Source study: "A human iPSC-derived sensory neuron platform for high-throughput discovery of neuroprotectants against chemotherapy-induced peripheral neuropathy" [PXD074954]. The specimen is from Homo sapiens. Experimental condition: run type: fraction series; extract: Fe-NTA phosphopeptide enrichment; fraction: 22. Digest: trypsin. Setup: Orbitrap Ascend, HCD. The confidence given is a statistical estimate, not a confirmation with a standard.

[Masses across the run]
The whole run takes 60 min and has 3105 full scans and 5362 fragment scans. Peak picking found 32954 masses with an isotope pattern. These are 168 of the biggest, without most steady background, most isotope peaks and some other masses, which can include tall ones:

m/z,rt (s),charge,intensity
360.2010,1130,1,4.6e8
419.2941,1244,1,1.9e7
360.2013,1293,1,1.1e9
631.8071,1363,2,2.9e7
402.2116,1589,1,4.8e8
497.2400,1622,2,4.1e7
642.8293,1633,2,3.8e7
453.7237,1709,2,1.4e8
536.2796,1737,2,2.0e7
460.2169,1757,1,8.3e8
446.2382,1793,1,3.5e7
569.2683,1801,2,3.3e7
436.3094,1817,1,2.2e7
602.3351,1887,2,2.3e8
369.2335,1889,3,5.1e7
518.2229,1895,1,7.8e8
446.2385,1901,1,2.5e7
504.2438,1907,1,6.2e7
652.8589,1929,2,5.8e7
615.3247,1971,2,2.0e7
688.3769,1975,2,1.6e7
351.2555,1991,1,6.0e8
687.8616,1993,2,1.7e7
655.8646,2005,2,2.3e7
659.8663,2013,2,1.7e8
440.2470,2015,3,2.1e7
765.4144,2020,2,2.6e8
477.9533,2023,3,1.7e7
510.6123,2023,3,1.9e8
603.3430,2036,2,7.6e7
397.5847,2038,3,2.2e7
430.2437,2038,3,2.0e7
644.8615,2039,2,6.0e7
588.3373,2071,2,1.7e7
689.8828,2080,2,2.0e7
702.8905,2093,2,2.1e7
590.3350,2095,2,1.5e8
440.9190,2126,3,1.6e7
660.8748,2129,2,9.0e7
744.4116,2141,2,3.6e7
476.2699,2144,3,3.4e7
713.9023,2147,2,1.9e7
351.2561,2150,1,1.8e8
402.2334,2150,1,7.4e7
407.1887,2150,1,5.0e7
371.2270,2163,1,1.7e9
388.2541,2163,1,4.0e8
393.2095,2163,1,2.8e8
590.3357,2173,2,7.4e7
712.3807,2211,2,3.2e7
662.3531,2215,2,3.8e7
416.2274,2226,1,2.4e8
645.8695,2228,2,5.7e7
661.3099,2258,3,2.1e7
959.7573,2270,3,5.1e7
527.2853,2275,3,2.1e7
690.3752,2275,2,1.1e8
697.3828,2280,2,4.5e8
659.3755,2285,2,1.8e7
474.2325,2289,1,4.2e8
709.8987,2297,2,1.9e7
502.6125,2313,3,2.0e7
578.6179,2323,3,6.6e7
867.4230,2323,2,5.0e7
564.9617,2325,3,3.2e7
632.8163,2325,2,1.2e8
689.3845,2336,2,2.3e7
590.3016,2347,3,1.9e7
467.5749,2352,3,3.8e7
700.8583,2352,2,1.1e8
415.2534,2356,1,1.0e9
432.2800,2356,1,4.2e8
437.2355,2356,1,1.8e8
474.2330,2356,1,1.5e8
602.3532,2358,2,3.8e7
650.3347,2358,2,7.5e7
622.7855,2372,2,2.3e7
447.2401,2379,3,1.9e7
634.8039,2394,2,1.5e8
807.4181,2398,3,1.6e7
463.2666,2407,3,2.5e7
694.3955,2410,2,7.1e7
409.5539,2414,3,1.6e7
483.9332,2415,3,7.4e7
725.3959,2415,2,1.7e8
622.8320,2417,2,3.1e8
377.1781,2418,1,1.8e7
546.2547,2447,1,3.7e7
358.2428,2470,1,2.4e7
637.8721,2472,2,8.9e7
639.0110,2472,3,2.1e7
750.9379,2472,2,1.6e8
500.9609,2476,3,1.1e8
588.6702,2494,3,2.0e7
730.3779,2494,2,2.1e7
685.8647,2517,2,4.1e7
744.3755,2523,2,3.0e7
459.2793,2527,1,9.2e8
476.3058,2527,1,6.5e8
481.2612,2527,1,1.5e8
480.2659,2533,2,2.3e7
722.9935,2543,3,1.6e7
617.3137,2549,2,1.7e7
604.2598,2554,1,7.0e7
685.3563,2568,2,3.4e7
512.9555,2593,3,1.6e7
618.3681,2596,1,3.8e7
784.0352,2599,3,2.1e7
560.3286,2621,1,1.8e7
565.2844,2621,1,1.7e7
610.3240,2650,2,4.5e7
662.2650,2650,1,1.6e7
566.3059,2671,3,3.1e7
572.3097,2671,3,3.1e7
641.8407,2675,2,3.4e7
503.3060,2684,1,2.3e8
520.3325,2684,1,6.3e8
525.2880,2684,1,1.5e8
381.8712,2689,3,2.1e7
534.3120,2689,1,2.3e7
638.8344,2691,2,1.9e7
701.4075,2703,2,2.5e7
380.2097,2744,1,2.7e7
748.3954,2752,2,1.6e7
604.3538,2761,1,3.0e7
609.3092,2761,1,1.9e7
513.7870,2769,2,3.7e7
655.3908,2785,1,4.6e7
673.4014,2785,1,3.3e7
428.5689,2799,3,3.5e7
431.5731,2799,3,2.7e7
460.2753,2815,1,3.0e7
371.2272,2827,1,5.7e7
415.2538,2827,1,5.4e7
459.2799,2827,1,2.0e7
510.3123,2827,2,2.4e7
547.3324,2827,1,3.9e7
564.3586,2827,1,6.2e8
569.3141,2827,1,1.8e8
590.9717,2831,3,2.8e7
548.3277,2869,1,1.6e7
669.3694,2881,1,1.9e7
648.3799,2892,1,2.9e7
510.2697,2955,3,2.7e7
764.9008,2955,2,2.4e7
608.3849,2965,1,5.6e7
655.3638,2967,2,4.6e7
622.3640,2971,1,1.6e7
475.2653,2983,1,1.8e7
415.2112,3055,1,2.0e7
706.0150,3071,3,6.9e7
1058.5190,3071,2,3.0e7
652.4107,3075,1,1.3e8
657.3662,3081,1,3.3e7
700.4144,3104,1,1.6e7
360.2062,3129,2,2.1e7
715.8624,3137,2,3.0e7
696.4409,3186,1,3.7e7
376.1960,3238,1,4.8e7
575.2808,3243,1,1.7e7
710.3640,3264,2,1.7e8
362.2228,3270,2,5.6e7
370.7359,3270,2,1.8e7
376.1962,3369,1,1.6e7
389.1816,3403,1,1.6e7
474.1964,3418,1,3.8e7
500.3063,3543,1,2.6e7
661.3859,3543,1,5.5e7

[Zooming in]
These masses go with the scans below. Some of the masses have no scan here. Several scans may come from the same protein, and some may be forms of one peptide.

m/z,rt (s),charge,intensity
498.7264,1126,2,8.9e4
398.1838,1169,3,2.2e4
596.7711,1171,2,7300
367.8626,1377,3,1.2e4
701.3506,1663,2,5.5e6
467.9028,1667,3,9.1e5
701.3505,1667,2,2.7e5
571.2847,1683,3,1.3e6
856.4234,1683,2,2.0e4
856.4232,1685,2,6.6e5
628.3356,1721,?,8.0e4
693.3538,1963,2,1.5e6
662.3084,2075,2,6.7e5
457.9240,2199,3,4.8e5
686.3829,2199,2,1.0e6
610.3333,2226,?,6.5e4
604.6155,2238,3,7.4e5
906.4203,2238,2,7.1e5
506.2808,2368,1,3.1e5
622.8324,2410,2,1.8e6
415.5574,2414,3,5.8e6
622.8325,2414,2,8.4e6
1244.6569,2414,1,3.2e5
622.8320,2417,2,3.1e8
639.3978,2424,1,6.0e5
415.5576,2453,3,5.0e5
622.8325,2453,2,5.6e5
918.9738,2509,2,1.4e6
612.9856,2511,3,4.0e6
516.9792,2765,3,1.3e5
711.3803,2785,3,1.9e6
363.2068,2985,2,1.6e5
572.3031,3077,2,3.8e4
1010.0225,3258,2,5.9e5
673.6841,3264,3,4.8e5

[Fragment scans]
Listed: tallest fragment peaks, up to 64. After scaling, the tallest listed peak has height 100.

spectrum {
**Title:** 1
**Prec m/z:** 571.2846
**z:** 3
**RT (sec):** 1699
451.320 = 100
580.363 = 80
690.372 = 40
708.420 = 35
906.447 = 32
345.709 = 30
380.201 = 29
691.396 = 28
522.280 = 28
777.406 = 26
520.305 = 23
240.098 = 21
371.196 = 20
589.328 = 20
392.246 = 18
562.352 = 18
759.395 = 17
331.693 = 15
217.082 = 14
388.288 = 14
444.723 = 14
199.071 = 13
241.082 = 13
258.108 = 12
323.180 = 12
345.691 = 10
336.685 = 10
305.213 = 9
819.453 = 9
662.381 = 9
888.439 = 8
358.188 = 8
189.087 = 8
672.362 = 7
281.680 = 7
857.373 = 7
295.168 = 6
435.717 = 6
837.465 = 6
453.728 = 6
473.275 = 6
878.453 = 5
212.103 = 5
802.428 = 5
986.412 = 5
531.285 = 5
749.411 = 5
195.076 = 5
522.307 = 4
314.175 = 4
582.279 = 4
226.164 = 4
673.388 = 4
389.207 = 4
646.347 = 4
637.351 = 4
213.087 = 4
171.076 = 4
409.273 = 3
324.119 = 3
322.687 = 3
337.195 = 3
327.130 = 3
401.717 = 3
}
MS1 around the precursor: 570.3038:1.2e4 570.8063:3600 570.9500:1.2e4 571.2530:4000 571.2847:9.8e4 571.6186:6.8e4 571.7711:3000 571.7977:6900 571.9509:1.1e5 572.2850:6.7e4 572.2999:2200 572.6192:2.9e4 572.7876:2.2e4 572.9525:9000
What each peak is:
171.08 → int(TS-H2O)
189.09 → int(TS)
199.07 → int(SE-H2O)
217.08 → int(SE)
226.16 → y1++
240.10 → int(EQ-H2O)
258.11 → int(EQ)
281.68 → y2-H2O++
305.21 → tag ion
345.71 → y3-H2O++
392.25 → b1
451.32 → y1
520.31 → b2
562.35 → y2-H2O
580.36 → y2
589.33 → b3-H3PO4
690.37 → b4-H3PO4
691.40 → y3-NH3
708.42 → y3
777.41 → b5-H3PO4
819.45 → y4-H2O
837.47 → y4
857.37 → b5-H2O
906.45 → b6-H3PO4
986.41 → b6-H2O
Best match: [TMTpro]-SQS[Phospho]TSEQEK[TMTpro] (prob. 0.98)

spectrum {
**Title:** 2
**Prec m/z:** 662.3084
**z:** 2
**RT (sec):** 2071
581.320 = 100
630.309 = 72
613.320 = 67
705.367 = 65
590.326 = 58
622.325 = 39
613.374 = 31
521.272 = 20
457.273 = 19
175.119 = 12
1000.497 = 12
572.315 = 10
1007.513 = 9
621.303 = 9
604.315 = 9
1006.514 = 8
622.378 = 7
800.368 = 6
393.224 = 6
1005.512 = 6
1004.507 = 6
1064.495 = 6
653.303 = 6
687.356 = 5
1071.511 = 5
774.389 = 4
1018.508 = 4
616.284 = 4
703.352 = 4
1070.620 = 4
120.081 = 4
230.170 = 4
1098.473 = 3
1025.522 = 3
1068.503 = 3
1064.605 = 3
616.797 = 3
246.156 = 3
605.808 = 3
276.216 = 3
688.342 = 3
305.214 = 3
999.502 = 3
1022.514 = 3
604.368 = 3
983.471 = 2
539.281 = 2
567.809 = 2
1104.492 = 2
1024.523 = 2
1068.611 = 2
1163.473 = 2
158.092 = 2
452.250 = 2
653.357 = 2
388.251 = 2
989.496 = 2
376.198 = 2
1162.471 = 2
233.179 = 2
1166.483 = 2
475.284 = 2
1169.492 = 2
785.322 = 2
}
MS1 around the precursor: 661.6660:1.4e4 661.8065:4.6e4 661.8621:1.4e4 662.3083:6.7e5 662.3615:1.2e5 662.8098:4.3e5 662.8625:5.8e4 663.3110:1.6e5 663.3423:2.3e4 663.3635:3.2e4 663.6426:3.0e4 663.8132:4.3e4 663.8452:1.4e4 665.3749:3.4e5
What each peak is:
120.08 → imm F
158.09 → y1-NH3
175.12 → y1
246.16 → y2
305.21 → tag ion
376.20 → y3-NH3
393.22 → y3
452.25 → b1
521.27 → b2-H3PO4
613.32 → prec-H3PO4++
630.31 → prec-CH4SO++
653.30 → prec-H2O++
687.36 → y6-H2O
688.34 → y6-NH3
705.37 → y6
774.39 → y7-H3PO4
785.32 → b4-H2O
Best match: [TMTpro]-M[Oxidation]S[Phospho]PSQFAR (prob. 0.99)

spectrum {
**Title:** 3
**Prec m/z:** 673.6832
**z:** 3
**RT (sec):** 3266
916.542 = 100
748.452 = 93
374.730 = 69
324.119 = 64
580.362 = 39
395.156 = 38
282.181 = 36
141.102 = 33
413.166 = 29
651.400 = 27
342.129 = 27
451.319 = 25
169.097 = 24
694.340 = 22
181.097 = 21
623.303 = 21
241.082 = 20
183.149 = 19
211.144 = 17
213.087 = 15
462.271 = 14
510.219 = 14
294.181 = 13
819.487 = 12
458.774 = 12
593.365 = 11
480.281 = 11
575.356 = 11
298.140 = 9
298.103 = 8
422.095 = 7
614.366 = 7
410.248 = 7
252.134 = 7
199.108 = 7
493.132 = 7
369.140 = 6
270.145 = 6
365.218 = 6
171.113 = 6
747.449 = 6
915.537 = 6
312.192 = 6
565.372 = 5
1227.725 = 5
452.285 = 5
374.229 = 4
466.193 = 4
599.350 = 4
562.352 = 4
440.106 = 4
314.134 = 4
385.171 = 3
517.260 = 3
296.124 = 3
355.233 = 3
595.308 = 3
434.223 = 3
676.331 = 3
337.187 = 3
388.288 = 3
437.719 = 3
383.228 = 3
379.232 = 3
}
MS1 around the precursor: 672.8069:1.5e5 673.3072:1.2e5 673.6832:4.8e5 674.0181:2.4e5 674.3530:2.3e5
What each peak is:
141.10 → int(AP-CO)
169.10 → int(AP)
171.11 → int(PT-CO)
181.10 → int(PT-H2O)
183.15 → int(PL-CO)
199.11 → int(PT)
211.14 → int(PL)
241.08 → b2-H3PO4
252.13 → int(TAP-H2O)
270.15 → int(TAP)
282.18 → int(APL)
294.18 → int(PTI-H2O)
298.14 → int(PAE)
312.19 → int(PTI)
337.19 → int(PAPA)
342.13 → b3-H3PO4
374.73 → y4++
379.23 → int(PLAP)
383.23 → int(TAPL)
410.25 → y5++
413.17 → b4-H3PO4
422.10 → b3-H2O
440.11 → b3
451.32 → y1
458.77 → y6++
480.28 → int(PLAPT)
493.13 → b4-H2O
510.22 → b5-H3PO4
562.35 → y2-H2O
580.36 → y2
593.37 → int(PLAPTI)
614.37 → y9++
623.30 → b6-H3PO4
651.40 → y3
694.34 → b7-H3PO4
748.45 → y4
819.49 → y5
916.54 → y6
1227.73 → y9
Best match: [Acetyl]-S[Phospho]ETAPLAPTIPAPAEK[TMTpro] (prob. 0.95)

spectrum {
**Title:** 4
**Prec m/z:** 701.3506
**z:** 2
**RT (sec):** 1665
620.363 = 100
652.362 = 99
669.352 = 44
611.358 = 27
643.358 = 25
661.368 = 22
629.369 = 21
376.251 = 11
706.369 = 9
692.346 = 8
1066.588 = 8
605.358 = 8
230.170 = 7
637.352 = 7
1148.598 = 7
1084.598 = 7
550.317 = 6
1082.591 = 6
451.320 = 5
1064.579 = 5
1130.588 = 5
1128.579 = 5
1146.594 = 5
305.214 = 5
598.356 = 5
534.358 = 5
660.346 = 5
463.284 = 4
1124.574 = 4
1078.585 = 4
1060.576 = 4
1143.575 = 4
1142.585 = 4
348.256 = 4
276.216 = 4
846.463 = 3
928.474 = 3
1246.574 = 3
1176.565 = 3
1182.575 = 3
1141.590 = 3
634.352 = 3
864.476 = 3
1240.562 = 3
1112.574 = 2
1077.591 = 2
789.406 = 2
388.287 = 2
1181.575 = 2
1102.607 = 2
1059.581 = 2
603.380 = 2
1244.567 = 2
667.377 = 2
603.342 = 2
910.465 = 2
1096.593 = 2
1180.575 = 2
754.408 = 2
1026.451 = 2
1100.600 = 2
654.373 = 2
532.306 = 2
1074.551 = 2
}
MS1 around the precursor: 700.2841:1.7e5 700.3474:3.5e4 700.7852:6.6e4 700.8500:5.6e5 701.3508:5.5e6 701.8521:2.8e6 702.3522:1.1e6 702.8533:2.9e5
What each peak is:
305.21 → tag ion
348.26 → a1
376.25 → b1
451.32 → y1
463.28 → b2
532.31 → b3-H2O
534.36 → y2-CH4SO
550.32 → b3
598.36 → y2
637.35 → b4
652.36 → prec-H3PO4++
667.38 → y3-H3PO4
669.35 → prec-CH4SO++
692.35 → prec-H2O++
706.37 → b5-H3PO4
754.41 → y4-H3PO4
928.47 → y6-H3PO4
1026.45 → y6
Best match: [TMTpro]-ASSSS[Phospho]M[Oxidation]K[TMTpro] (prob. 0.95); alternatively [TMTpro]-ASSS[Phospho]SM[Oxidation]K[TMTpro] (prob. 0.05)

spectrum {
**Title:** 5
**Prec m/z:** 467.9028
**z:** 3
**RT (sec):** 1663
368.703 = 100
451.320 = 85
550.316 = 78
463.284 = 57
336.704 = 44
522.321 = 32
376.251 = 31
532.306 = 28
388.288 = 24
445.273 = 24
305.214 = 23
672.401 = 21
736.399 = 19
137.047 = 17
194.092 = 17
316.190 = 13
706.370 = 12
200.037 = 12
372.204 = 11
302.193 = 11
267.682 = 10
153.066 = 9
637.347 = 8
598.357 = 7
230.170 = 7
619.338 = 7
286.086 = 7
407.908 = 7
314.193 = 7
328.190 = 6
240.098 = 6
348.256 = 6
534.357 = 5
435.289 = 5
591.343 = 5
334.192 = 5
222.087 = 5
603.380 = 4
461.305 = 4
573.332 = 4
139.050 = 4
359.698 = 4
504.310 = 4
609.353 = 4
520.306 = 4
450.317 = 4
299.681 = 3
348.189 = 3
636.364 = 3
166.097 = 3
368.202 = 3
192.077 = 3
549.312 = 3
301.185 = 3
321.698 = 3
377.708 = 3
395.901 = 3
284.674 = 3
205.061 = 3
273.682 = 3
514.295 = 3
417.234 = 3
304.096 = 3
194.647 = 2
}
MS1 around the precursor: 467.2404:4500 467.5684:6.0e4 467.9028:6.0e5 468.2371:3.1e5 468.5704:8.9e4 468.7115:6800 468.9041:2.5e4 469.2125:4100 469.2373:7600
Same neutral mass as scan 4, at another charge and at about the same time. Recurring here: scan 4's b1, b2, b3, b4, y1 and y2.
What each peak is:
267.68 → y2-CH4SO++
299.68 → y2++
305.21 → tag ion
334.19 → y3-H3PO4++
348.26 → a1
376.25 → b1
377.71 → y4-H3PO4++
435.29 → a2
445.27 → b2-H2O
451.32 → y1
463.28 → b2
522.32 → a3
532.31 → b3-H2O
534.36 → y2-CH4SO
550.32 → b3
598.36 → y2
609.35 → a4
619.34 → b4-H2O
637.35 → b4
706.37 → b5-H3PO4
Best match: [TMTpro]-ASSSS[Phospho]M[Oxidation]K[TMTpro] (prob. 0.98)

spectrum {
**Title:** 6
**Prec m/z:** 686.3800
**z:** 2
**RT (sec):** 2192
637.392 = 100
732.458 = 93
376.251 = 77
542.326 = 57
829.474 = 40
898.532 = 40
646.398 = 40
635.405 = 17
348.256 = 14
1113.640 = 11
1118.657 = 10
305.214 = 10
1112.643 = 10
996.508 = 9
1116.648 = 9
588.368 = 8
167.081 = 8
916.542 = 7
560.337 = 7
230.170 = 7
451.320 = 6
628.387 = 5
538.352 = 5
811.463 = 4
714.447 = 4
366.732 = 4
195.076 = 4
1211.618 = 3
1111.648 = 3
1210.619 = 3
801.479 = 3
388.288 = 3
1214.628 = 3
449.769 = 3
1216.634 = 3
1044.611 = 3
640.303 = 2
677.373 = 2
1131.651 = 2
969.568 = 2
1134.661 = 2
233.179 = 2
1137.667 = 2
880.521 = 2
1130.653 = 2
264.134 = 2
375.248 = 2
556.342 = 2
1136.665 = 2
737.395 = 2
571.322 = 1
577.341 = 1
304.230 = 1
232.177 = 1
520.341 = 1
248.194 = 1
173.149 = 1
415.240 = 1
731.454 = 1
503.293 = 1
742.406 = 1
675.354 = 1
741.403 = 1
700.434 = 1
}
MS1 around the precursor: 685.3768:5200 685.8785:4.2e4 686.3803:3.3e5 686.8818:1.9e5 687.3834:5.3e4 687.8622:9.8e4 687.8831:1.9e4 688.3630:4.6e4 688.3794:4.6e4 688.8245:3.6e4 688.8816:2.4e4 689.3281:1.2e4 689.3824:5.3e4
What each peak is:
305.21 → tag ion
348.26 → a1
366.73 → y4++
376.25 → b1
449.77 → y6-H3PO4++
451.32 → y1
520.34 → y2-H2O
538.35 → y2
542.33 → b3-H3PO4
635.41 → y3
637.39 → prec-H3PO4++
640.30 → b3
677.37 → prec-H2O++
714.45 → y4-H2O
732.46 → y4
801.48 → y5-H3PO4
898.53 → y6-H3PO4
996.51 → y6
Best match: [TMTpro]-APS[Phospho]PPSK[TMTpro] (prob. 0.99)

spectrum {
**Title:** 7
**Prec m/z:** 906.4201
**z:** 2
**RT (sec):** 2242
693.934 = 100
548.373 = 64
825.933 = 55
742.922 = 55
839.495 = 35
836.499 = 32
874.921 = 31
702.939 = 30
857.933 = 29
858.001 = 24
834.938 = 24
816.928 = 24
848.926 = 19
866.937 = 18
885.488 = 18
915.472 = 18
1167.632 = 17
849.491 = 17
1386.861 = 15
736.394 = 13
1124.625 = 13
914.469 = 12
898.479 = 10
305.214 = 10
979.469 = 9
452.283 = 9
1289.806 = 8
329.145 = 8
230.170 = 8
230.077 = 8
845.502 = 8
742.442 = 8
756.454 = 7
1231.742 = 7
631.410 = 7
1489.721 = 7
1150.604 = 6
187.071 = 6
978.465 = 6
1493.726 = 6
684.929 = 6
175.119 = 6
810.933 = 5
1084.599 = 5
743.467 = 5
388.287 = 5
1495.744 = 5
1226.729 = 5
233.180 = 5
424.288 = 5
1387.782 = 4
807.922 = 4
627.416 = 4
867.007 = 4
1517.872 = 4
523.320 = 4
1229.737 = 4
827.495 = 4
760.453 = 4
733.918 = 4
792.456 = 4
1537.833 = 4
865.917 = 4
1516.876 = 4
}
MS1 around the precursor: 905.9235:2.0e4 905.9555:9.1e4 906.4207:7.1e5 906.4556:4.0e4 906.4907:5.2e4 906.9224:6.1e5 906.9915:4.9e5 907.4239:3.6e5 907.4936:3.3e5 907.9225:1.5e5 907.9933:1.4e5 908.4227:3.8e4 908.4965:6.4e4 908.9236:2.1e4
What each peak is:
175.12 → y1
305.21 → tag ion
424.29 → a1
452.28 → b1
523.32 → b2
736.39 → b5-H3PO4
914.47 → y9-CH4SO
978.47 → y9
Best match: [TMTpro]-FAGSS[Phospho]PSQSSM[Oxidation]VAR (prob. 0.60); alternatively [TMTpro]-FAGS[Phospho]SPSQSSM[Oxidation]VAR (prob. 0.25)

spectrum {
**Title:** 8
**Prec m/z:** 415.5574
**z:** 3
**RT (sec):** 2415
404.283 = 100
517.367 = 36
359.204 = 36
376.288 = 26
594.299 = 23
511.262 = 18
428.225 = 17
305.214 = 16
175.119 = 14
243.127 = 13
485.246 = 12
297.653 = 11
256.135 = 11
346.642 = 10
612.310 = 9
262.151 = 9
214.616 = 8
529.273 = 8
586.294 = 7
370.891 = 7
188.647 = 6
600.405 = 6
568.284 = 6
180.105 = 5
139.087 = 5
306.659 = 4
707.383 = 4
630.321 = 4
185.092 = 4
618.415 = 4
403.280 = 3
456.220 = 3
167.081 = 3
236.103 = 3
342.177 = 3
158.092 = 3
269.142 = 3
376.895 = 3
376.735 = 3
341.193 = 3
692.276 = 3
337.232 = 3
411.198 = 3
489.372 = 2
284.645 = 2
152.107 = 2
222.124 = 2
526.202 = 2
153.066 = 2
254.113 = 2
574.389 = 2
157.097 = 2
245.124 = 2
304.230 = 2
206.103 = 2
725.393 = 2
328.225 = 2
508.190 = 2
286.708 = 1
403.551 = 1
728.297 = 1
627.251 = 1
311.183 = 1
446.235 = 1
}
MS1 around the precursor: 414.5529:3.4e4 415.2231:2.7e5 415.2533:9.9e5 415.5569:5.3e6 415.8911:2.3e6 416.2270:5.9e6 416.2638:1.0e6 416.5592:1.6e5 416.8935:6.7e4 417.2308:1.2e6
What each peak is:
157.10 → int(PS-CO)
158.09 → y1-NH3
167.08 → int(PS-H2O)
175.12 → y1
180.11 → y3++
185.09 → int(PS)
214.62 → y4-H3PO4++
245.12 → y2-NH3
262.15 → y2
305.21 → tag ion
341.19 → y3-H2O
342.18 → y3-NH3
359.20 → y3
376.29 → a1
404.28 → b1
428.23 → y4-H3PO4
489.37 → a2
508.19 → y4-H2O
517.37 → b2
526.20 → y4
529.27 → y5-H3PO4
600.41 → b3-H2O
618.42 → b3
627.25 → y5
630.32 → y6-H3PO4
728.30 → y6
Best match: [TMTpro]-VLTTS[Phospho]PSR (prob. 0.99)

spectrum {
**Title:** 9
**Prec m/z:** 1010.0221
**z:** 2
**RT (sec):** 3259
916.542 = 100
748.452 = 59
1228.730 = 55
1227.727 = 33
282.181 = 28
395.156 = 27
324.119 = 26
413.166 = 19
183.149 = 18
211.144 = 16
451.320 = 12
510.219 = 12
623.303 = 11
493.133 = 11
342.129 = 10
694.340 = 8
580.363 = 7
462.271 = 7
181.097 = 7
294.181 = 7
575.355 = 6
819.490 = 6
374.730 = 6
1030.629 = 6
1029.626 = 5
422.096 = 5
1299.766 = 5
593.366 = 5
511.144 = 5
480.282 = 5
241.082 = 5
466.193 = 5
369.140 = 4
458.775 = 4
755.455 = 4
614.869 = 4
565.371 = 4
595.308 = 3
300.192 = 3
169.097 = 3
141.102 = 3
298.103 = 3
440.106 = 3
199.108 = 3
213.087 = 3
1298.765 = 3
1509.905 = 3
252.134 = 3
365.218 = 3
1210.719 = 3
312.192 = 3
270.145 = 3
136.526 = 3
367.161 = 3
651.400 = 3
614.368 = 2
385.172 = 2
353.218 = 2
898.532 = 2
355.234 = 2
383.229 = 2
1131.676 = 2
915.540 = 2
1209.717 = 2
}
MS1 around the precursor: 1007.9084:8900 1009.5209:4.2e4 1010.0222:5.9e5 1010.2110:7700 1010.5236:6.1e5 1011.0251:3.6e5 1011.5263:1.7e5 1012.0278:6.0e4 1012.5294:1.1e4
Same neutral mass as scan 3, at another charge and at about the same time. Recurring here: scan 3's y1, y2, y3, y4, y5, y6, y9 and y9++.
What each peak is:
141.10 → int(AP-CO)
169.10 → int(AP)
181.10 → int(PT-H2O)
183.15 → int(PL-CO)
199.11 → int(PT)
211.14 → int(PL)
241.08 → b2-H3PO4
252.13 → int(TAP-H2O)
270.15 → int(TAP)
282.18 → int(APL)
294.18 → int(PTI-H2O)
312.19 → int(PTI)
342.13 → b3-H3PO4
353.22 → int(APLA)
383.23 → int(TAPL)
413.17 → b4-H3PO4
422.10 → b3-H2O
440.11 → b3
451.32 → y1
480.28 → int(PLAPT)
493.13 → b4-H2O
510.22 → b5-H3PO4
511.14 → b4
580.36 → y2
593.37 → int(PLAPTI)
614.37 → y9++
623.30 → b6-H3PO4
651.40 → y3
694.34 → b7-H3PO4
748.45 → y4
819.49 → y5
898.53 → y6-H2O
916.54 → y6
1029.63 → y7
1030.63 → y7 isotope
1209.72 → y9-H2O
1227.73 → y9
1298.77 → y10
Best match: [Acetyl]-S[Phospho]ETAPLAPTIPAPAEK[TMTpro] (prob. 0.95); alternatively [Acetyl]-SET[Phospho]APLAPTIPAPAEK[TMTpro] (prob. 0.05)

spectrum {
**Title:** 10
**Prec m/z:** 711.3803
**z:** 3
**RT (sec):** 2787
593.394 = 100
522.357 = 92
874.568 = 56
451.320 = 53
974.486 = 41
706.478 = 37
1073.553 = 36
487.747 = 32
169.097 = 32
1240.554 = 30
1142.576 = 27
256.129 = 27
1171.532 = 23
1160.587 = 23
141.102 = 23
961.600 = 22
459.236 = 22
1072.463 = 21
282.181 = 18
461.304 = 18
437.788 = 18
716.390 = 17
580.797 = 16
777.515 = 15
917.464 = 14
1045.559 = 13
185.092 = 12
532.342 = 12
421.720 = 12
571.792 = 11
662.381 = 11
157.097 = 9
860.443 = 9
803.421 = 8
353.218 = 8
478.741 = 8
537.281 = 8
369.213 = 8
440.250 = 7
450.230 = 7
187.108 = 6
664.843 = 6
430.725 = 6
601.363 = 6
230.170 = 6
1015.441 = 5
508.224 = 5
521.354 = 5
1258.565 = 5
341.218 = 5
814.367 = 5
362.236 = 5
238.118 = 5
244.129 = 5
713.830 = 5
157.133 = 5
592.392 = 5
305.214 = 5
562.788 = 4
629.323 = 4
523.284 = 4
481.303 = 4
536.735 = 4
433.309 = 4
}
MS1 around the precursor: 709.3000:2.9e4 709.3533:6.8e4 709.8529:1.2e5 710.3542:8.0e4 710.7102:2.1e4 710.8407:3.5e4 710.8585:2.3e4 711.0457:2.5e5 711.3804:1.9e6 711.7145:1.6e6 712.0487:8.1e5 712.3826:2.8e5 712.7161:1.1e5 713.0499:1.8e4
What each peak is:
141.10 → int(PA-CO)
157.10 → int(GV)
169.10 → int(PA)
185.09 → int(SP)
187.11 → int(VS)
238.12 → int(SPA-H2O)
244.13 → int(GVS)
256.13 → int(SPA)
282.18 → int(PAL)
305.21 → tag ion
353.22 → int(PALA)
362.24 → b1
369.21 → int(SPAL)
433.31 → a2
437.79 → y6++
451.32 → y1
461.30 → b2
481.30 → y7++
522.36 → y2
532.34 → b3
593.39 → y3
601.36 → b4-H3PO4
706.48 → y4
716.39 → b5-H3PO4
777.52 → y5
803.42 → b6-H3PO4
814.37 → b5
860.44 → b7-H3PO4
874.57 → y6
917.46 → b8-H3PO4
961.60 → y7
974.49 → b9-H3PO4
1015.44 → b8
1072.46 → b9
1073.55 → b10-H3PO4
1160.59 → b11-H3PO4
1171.53 → b10
1240.55 → b11-H2O
1258.57 → b11
Best match: [TMTpro]-GVAS[Phospho]DSGGGVSPALAAK[TMTpro] (prob. 0.95)

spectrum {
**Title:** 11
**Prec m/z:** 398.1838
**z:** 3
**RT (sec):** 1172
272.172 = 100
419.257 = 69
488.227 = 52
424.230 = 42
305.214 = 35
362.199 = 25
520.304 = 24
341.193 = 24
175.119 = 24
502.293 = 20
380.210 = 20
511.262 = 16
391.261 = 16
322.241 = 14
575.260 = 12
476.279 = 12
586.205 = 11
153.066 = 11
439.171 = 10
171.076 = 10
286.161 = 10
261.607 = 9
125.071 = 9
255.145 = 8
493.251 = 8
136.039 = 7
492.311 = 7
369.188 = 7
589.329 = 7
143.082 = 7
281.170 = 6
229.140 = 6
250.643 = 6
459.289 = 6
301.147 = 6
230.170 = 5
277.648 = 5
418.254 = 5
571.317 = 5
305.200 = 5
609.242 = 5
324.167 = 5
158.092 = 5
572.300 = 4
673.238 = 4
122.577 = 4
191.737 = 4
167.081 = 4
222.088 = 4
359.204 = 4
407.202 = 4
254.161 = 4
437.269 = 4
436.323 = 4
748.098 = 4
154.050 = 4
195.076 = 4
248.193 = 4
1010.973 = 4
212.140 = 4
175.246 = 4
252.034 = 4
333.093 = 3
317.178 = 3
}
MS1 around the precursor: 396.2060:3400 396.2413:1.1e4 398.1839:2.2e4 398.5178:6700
What each peak is:
158.09 → y1-NH3
175.12 → y1
254.16 → y2-H2O
255.15 → y2-NH3
272.17 → y2
305.21 → tag ion
341.19 → y3-H3PO4
391.26 → a1
419.26 → b1
439.17 → y3
488.23 → y4-H3PO4
492.31 → a2
502.29 → b2-H2O
520.30 → b2
575.26 → y5-H3PO4
586.21 → y4
589.33 → b3-H2O
609.24 → y5-CH4SO
673.24 → y5
Best match: [TMTpro]-NTSM[Oxidation]S[Phospho]PR (prob. 0.99)

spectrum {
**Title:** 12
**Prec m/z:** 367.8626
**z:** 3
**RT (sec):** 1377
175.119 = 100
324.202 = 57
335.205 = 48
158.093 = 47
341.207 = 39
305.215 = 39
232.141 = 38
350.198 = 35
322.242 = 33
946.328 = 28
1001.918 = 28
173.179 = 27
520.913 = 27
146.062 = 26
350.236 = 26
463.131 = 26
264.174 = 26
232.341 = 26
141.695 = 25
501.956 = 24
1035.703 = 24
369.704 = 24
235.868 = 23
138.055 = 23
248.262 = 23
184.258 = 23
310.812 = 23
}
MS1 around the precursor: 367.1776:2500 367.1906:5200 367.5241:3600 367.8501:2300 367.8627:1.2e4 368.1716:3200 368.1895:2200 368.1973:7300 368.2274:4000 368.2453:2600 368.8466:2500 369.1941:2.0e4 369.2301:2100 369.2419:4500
What each peak is: no ion series assigned
Best match: none found

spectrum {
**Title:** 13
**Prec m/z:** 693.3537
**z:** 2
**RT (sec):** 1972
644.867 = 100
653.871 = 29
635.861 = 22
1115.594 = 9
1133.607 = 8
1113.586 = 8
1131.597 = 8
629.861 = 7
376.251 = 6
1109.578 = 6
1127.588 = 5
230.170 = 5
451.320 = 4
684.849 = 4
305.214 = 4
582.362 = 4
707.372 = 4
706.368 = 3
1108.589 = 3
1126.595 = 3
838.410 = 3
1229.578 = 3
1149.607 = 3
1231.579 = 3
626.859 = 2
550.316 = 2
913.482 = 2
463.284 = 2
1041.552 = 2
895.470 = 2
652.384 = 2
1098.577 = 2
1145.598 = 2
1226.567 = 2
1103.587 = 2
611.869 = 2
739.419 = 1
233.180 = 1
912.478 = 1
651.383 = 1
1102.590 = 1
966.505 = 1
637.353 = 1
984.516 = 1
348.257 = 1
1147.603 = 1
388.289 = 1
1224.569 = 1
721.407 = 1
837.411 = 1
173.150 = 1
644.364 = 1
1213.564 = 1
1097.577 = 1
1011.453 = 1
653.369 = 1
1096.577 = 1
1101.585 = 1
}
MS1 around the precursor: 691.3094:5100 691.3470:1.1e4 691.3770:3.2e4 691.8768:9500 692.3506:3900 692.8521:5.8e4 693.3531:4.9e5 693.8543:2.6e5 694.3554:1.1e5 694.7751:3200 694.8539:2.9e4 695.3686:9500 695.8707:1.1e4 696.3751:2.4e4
Relative to scan 5, this peptide measures about 15.99 Da lighter. Recurring here: scan 5's b1, b2, b3, b4 and y1. Shifted by that mass: that scan's y2 to 582.36.
What each peak is:
305.21 → tag ion
348.26 → a1
376.25 → b1
451.32 → y1
463.28 → b2
550.32 → b3
582.36 → y2
637.35 → b4
644.36 → prec-H3PO4++
651.38 → y3-H3PO4
706.37 → b5-H3PO4
837.41 → b6-H3PO4
912.48 → y6-H3PO4
Best match: [TMTpro]-ASSSS[Phospho]MK[TMTpro] (prob. 0.85); alternatively [TMTpro]-ASSS[Phospho]SMK[TMTpro] (prob. 0.05)

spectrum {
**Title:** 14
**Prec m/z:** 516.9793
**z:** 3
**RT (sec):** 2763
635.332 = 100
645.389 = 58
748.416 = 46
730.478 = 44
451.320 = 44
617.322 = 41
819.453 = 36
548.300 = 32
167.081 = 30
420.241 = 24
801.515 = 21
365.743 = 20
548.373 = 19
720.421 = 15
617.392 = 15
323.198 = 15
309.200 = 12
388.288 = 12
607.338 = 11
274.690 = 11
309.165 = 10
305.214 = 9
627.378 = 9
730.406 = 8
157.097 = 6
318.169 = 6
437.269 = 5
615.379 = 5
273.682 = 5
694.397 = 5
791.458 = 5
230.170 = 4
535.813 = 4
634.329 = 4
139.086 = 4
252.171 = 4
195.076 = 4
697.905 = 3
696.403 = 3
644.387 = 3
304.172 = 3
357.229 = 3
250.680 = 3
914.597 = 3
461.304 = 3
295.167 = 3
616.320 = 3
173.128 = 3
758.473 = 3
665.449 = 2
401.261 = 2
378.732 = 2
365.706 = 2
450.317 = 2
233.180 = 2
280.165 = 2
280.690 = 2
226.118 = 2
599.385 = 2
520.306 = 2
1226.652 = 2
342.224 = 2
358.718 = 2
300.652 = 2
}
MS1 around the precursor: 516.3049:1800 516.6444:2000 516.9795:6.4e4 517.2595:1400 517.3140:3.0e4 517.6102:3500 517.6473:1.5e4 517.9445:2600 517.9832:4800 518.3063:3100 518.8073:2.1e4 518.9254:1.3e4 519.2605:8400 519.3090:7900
What each peak is:
139.09 → int(S[Dehydrated]P-CO)
167.08 → int(S[Dehydrated]P)
274.69 → y2++
280.17 → int(LS[Dehydrated]P)
305.21 → tag ion
309.20 → y3++
357.23 → y4-NH3++
365.74 → y4++
401.26 → y5++
420.24 → b1
451.32 → y1
520.31 → a2
548.30 → b2
548.37 → y2
599.39 → y3-H2O
607.34 → a3
617.32 → b3-H2O
617.39 → y3
635.33 → b3
720.42 → a4
730.41 → b4-H2O
730.48 → y4
748.42 → b4
791.46 → a5
801.52 → y5
819.45 → b5
914.60 → y6
Best match: [TMTpro]-DQSLALS[Dehydrated]PK[TMTpro] (prob. 0.90)

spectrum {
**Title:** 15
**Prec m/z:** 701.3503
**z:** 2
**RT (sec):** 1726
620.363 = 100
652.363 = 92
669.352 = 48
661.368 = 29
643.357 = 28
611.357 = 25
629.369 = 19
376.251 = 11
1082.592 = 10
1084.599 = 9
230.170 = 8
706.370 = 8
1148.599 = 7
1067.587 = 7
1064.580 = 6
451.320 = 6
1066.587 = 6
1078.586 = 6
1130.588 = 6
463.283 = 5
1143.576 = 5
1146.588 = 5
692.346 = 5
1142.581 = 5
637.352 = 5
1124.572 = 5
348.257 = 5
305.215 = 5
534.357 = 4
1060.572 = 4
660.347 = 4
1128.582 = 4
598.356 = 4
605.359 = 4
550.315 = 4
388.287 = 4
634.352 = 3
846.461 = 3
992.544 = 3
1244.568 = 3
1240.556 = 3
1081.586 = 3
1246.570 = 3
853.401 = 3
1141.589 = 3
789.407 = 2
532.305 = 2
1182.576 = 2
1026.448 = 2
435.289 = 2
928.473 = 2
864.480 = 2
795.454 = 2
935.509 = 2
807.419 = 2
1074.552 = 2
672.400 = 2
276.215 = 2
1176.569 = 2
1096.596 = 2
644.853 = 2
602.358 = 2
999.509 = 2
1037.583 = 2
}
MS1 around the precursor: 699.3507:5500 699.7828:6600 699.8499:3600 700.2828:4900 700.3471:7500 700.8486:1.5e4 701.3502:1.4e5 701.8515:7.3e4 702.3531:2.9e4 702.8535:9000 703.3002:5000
Same neutral mass as scan 5, at another charge. Shared peaks include scan 5's b1, b2, b3, b4, y1 and y2.
What each peak is:
305.22 → tag ion
348.26 → a1
376.25 → b1
435.29 → a2
451.32 → y1
463.28 → b2
532.31 → b3-H2O
534.36 → y2-CH4SO
550.32 → b3
598.36 → y2
637.35 → b4
652.36 → prec-H3PO4++
669.35 → prec-CH4SO++
692.35 → prec-H2O++
706.37 → b5-H3PO4
853.40 → b6-H3PO4
928.47 → y6-H3PO4
1026.45 → y6
Best match: [TMTpro]-ASSSS[Phospho]M[Oxidation]K[TMTpro] (prob. 0.85); alternatively [TMTpro]-ASSS[Phospho]SM[Oxidation]K[TMTpro] (prob. 0.15)

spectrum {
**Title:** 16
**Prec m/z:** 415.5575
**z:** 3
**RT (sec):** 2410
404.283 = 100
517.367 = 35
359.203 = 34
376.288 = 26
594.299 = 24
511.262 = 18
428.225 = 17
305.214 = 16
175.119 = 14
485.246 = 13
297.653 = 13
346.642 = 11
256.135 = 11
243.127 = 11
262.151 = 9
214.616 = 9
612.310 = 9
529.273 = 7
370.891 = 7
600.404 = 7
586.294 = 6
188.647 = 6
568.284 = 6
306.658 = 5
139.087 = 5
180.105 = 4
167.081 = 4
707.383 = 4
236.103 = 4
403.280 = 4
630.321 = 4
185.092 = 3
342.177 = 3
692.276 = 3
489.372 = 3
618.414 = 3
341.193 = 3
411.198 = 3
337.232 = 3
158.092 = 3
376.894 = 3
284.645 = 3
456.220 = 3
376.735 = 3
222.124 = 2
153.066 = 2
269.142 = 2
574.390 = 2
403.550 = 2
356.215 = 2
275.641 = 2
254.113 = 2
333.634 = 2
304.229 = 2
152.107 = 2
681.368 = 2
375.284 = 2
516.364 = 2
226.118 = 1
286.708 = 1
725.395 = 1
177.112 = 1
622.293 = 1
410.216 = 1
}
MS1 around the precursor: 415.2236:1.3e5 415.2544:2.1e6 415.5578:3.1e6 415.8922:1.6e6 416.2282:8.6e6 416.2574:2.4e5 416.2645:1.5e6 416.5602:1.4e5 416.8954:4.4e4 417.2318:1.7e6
The same precursor as scan 8 and at about the same time. Shared peaks include that scan's b1, b2, b3, y1, y2, y3 and y3++.
What each peak is:
158.09 → y1-NH3
167.08 → int(PS-H2O)
175.12 → y1
180.11 → y3++
185.09 → int(PS)
214.62 → y4-H3PO4++
262.15 → y2
305.21 → tag ion
341.19 → y3-H2O
342.18 → y3-NH3
359.20 → y3
376.29 → a1
404.28 → b1
428.23 → y4-H3PO4
489.37 → a2
517.37 → b2
529.27 → y5-H3PO4
600.40 → b3-H2O
618.41 → b3
630.32 → y6-H3PO4
Best match: [TMTpro]-VLTTS[Phospho]PSR (prob. 0.99)

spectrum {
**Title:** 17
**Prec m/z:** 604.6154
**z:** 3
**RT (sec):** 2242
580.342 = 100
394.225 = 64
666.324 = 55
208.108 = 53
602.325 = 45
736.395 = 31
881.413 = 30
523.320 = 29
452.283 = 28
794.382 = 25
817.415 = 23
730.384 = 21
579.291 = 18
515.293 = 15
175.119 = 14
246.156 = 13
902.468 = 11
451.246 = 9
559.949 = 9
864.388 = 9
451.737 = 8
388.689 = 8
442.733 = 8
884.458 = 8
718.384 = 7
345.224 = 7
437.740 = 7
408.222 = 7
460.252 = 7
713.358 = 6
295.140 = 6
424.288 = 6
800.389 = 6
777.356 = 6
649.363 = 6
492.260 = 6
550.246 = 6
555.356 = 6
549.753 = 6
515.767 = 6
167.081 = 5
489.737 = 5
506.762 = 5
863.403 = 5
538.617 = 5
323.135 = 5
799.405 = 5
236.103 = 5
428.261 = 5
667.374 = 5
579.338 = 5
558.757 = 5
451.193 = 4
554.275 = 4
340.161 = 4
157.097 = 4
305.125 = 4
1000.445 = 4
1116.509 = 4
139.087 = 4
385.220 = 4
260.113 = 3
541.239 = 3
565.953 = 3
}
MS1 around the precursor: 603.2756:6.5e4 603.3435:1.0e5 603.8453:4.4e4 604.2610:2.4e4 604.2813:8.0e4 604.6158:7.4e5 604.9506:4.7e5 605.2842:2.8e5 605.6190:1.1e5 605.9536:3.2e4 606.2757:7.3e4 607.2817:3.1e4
What each peak is:
175.12 → y1
246.16 → y2
345.22 → y3
388.69 → y7-H2O++
424.29 → a1
428.26 → y4-CH4SO
452.28 → b1
489.74 → y9++
492.26 → y4
515.29 → y5-CH4SO
523.32 → b2
579.29 → y5
580.34 → b3
602.33 → y6-CH4SO
649.36 → b4-H2O
666.32 → y6
667.37 → b4
730.38 → y7-CH4SO
736.40 → b5-H3PO4
777.36 → y7-NH3
794.38 → y7
817.42 → y8-CH4SO
863.40 → y8-H2O
864.39 → y8-NH3
881.41 → y8
1000.45 → b7-H2O
Best match: [TMTpro]-FAGSS[Phospho]PSQSSM[Oxidation]VAR (prob. 0.98)

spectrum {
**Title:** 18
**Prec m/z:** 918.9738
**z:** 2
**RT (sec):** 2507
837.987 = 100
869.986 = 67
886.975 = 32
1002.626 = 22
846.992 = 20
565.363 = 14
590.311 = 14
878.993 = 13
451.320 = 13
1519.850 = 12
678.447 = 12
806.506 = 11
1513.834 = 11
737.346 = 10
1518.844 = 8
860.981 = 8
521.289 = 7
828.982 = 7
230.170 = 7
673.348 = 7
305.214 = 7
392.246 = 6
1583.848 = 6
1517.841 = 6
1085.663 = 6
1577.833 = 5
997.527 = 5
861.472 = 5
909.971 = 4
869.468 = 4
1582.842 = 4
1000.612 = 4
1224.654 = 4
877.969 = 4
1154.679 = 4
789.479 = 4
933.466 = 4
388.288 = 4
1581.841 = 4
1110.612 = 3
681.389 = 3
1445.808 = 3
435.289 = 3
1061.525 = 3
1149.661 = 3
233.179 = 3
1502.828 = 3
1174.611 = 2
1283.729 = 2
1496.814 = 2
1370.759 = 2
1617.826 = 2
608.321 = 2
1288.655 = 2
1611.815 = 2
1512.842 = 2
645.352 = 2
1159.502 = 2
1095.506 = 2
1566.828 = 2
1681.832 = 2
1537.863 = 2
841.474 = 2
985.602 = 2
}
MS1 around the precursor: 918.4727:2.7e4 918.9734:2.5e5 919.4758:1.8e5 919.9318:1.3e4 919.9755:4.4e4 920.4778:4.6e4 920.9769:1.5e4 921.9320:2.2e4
What each peak is:
305.21 → tag ion
392.25 → b1
451.32 → y1
521.29 → b2
565.36 → y2
590.31 → b3-H3PO4
678.45 → y3
737.35 → b4-H3PO4
789.48 → y4-NH3
806.51 → y4
869.99 → prec-H3PO4++
886.98 → prec-CH4SO++
909.97 → prec-H2O++
933.47 → b6-H3PO4
985.60 → y6-NH3
1002.63 → y6
1061.53 → b7-H3PO4
1085.66 → y7-CH4SO
1095.51 → b7-CH4SO
1149.66 → y7
1159.50 → b7
1174.61 → b8-H3PO4
1288.66 → b9-H3PO4
Best match: [TMTpro]-SES[Phospho]M[Oxidation]PVQLNK[TMTpro] (prob. 0.99)

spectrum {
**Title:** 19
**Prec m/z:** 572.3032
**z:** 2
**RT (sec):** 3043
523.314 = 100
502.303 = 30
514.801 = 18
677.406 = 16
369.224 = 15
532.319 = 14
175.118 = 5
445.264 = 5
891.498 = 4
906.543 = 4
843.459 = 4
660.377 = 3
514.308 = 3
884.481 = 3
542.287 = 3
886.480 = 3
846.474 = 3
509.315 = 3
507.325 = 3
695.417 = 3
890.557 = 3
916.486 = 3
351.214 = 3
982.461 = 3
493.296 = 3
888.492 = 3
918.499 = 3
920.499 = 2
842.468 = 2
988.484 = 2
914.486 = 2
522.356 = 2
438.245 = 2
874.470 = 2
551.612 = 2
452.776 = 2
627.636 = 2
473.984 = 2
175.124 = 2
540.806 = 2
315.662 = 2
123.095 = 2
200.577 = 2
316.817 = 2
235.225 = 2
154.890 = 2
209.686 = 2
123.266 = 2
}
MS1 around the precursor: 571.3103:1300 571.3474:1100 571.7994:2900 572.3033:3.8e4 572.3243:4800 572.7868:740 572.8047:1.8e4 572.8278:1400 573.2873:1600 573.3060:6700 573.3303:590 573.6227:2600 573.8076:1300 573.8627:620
What each peak is: no ion series assigned
Best match: not identified

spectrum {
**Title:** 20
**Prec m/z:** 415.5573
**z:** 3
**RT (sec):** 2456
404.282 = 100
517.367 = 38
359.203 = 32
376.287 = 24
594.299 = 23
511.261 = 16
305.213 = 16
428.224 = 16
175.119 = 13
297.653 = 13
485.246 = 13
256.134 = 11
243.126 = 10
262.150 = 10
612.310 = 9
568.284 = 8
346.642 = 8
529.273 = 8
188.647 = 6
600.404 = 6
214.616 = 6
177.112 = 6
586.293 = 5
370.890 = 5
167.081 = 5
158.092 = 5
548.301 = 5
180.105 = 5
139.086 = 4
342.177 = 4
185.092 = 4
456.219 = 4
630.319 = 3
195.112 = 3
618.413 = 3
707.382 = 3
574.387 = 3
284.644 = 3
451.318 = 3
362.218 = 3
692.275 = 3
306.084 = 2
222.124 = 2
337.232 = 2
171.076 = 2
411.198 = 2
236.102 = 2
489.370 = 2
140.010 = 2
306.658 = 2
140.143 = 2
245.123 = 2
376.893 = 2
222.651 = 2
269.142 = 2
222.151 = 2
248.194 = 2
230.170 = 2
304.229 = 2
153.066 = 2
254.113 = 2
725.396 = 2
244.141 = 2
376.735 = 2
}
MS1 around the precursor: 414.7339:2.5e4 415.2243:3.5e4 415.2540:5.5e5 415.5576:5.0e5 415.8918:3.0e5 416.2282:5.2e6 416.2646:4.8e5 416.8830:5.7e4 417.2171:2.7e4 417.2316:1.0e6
The same precursor as scan 8. Shared peaks include scan 8's b1, b2, b3, y1, y2, y3 and y3++.
What each peak is:
158.09 → y1-NH3
167.08 → int(PS-H2O)
175.12 → y1
180.11 → y3++
185.09 → int(PS)
214.62 → y4-H3PO4++
244.14 → y2-H2O
245.12 → y2-NH3
262.15 → y2
305.21 → tag ion
342.18 → y3-NH3
359.20 → y3
376.29 → a1
404.28 → b1
428.22 → y4-H3PO4
489.37 → a2
517.37 → b2
529.27 → y5-H3PO4
600.40 → b3-H2O
618.41 → b3
630.32 → y6-H3PO4
Best match: [TMTpro]-VLTTS[Phospho]PSR (prob. 0.98)

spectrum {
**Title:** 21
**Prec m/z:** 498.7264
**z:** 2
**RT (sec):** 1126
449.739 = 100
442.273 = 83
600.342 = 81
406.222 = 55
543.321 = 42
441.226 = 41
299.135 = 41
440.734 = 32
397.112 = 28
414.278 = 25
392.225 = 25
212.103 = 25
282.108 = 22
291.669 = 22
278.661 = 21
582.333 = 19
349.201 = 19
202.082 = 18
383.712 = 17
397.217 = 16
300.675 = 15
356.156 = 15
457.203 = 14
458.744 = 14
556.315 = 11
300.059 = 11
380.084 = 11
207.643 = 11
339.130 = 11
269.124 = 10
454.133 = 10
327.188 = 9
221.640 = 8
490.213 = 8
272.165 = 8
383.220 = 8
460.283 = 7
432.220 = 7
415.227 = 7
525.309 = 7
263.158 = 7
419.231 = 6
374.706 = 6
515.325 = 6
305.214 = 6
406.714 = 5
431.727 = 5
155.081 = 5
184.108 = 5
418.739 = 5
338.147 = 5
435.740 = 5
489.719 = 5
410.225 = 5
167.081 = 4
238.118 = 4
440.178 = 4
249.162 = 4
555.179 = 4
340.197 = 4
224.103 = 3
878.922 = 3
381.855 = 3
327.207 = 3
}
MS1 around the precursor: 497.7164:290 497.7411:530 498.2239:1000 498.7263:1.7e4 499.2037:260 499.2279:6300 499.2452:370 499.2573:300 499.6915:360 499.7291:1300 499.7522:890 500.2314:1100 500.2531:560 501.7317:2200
What each peak is: no ion series assigned
Best match: no confident match

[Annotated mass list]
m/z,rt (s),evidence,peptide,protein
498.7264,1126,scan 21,unknown,-
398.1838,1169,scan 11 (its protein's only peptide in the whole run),[TMTpro]-NTSM[Oxidation]S[Phospho]PR,UBE2J1 (rests on one peptide)
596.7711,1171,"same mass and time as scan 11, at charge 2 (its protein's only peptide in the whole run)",[TMTpro]-NTSM[Oxidation]S[Phospho]PR,UBE2J1 (rests on one peptide)
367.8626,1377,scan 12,unknown,-
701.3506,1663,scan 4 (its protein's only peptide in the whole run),[TMTpro]-ASSSS[Phospho]M[Oxidation]K[TMTpro] (site uncertain),SNX9 (rests on one peptide)
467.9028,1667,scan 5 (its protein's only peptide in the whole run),[TMTpro]-ASSSS[Phospho]M[Oxidation]K[TMTpro],SNX9 (rests on one peptide)
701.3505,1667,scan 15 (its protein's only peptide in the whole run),[TMTpro]-ASSSS[Phospho]M[Oxidation]K[TMTpro] (site uncertain),SNX9 (rests on one peptide)
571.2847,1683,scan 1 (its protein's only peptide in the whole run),[TMTpro]-SQS[Phospho]TSEQEK[TMTpro],BCR (rests on one peptide)
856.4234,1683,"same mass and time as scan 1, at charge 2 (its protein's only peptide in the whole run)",[TMTpro]-SQS[Phospho]TSEQEK[TMTpro],BCR (rests on one peptide)
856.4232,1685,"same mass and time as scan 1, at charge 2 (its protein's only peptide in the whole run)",[TMTpro]-SQS[Phospho]TSEQEK[TMTpro],BCR (rests on one peptide)
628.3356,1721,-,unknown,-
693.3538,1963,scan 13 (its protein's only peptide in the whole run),[TMTpro]-ASSSS[Phospho]MK[TMTpro] (site uncertain),SNX9 (rests on one peptide)
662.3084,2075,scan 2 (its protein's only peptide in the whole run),[TMTpro]-M[Oxidation]S[Phospho]PSQFAR,PATL1 (rests on one peptide)
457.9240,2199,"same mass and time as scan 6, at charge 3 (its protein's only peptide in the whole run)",[TMTpro]-APS[Phospho]PPSK[TMTpro],COBLL1 (rests on one peptide)
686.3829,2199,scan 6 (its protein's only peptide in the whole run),[TMTpro]-APS[Phospho]PPSK[TMTpro],COBLL1 (rests on one peptide)
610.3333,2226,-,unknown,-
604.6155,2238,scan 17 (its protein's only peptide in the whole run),[TMTpro]-FAGSS[Phospho]PSQSSM[Oxidation]VAR,IRAK1 (rests on one peptide)
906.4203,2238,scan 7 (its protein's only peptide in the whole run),[TMTpro]-FAGSS[Phospho]PSQSSM[Oxidation]VAR (site uncertain),IRAK1 (rests on one peptide)
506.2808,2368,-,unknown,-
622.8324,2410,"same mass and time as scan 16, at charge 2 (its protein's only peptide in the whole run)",[TMTpro]-VLTTS[Phospho]PSR,PHLDB1 (rests on one peptide)
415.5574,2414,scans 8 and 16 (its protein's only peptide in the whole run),[TMTpro]-VLTTS[Phospho]PSR,PHLDB1 (rests on one peptide)
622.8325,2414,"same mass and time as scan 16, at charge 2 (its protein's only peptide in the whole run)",[TMTpro]-VLTTS[Phospho]PSR,PHLDB1 (rests on one peptide)
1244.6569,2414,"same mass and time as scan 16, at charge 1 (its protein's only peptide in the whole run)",[TMTpro]-VLTTS[Phospho]PSR,PHLDB1 (rests on one peptide)
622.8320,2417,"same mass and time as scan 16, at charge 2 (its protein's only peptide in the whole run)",[TMTpro]-VLTTS[Phospho]PSR,PHLDB1 (rests on one peptide)
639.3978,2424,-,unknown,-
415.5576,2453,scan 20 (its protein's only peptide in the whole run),[TMTpro]-VLTTS[Phospho]PSR,PHLDB1 (rests on one peptide)
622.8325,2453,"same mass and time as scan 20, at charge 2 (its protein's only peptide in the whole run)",[TMTpro]-VLTTS[Phospho]PSR,PHLDB1 (rests on one peptide)
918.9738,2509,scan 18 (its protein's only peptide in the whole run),[TMTpro]-SES[Phospho]M[Oxidation]PVQLNK[TMTpro],TBC1D5 (rests on one peptide)
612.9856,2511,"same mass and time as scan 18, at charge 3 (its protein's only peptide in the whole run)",[TMTpro]-SES[Phospho]M[Oxidation]PVQLNK[TMTpro],TBC1D5 (rests on one peptide)
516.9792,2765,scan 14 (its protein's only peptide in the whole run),[TMTpro]-DQSLALS[Dehydrated]PK[TMTpro],NEK4 (rests on one peptide)
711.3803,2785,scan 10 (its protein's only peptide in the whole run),[TMTpro]-GVAS[Phospho]DSGGGVSPALAAK[TMTpro],FMN2 (rests on one peptide)
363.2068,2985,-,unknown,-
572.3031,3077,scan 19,unknown,-
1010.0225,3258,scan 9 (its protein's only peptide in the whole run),[Acetyl]-S[Phospho]ETAPLAPTIPAPAEK[TMTpro] (site uncertain),H1-3 (rests on one peptide)
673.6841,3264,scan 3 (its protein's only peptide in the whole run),[Acetyl]-S[Phospho]ETAPLAPTIPAPAEK[TMTpro],H1-3 (rests on one peptide)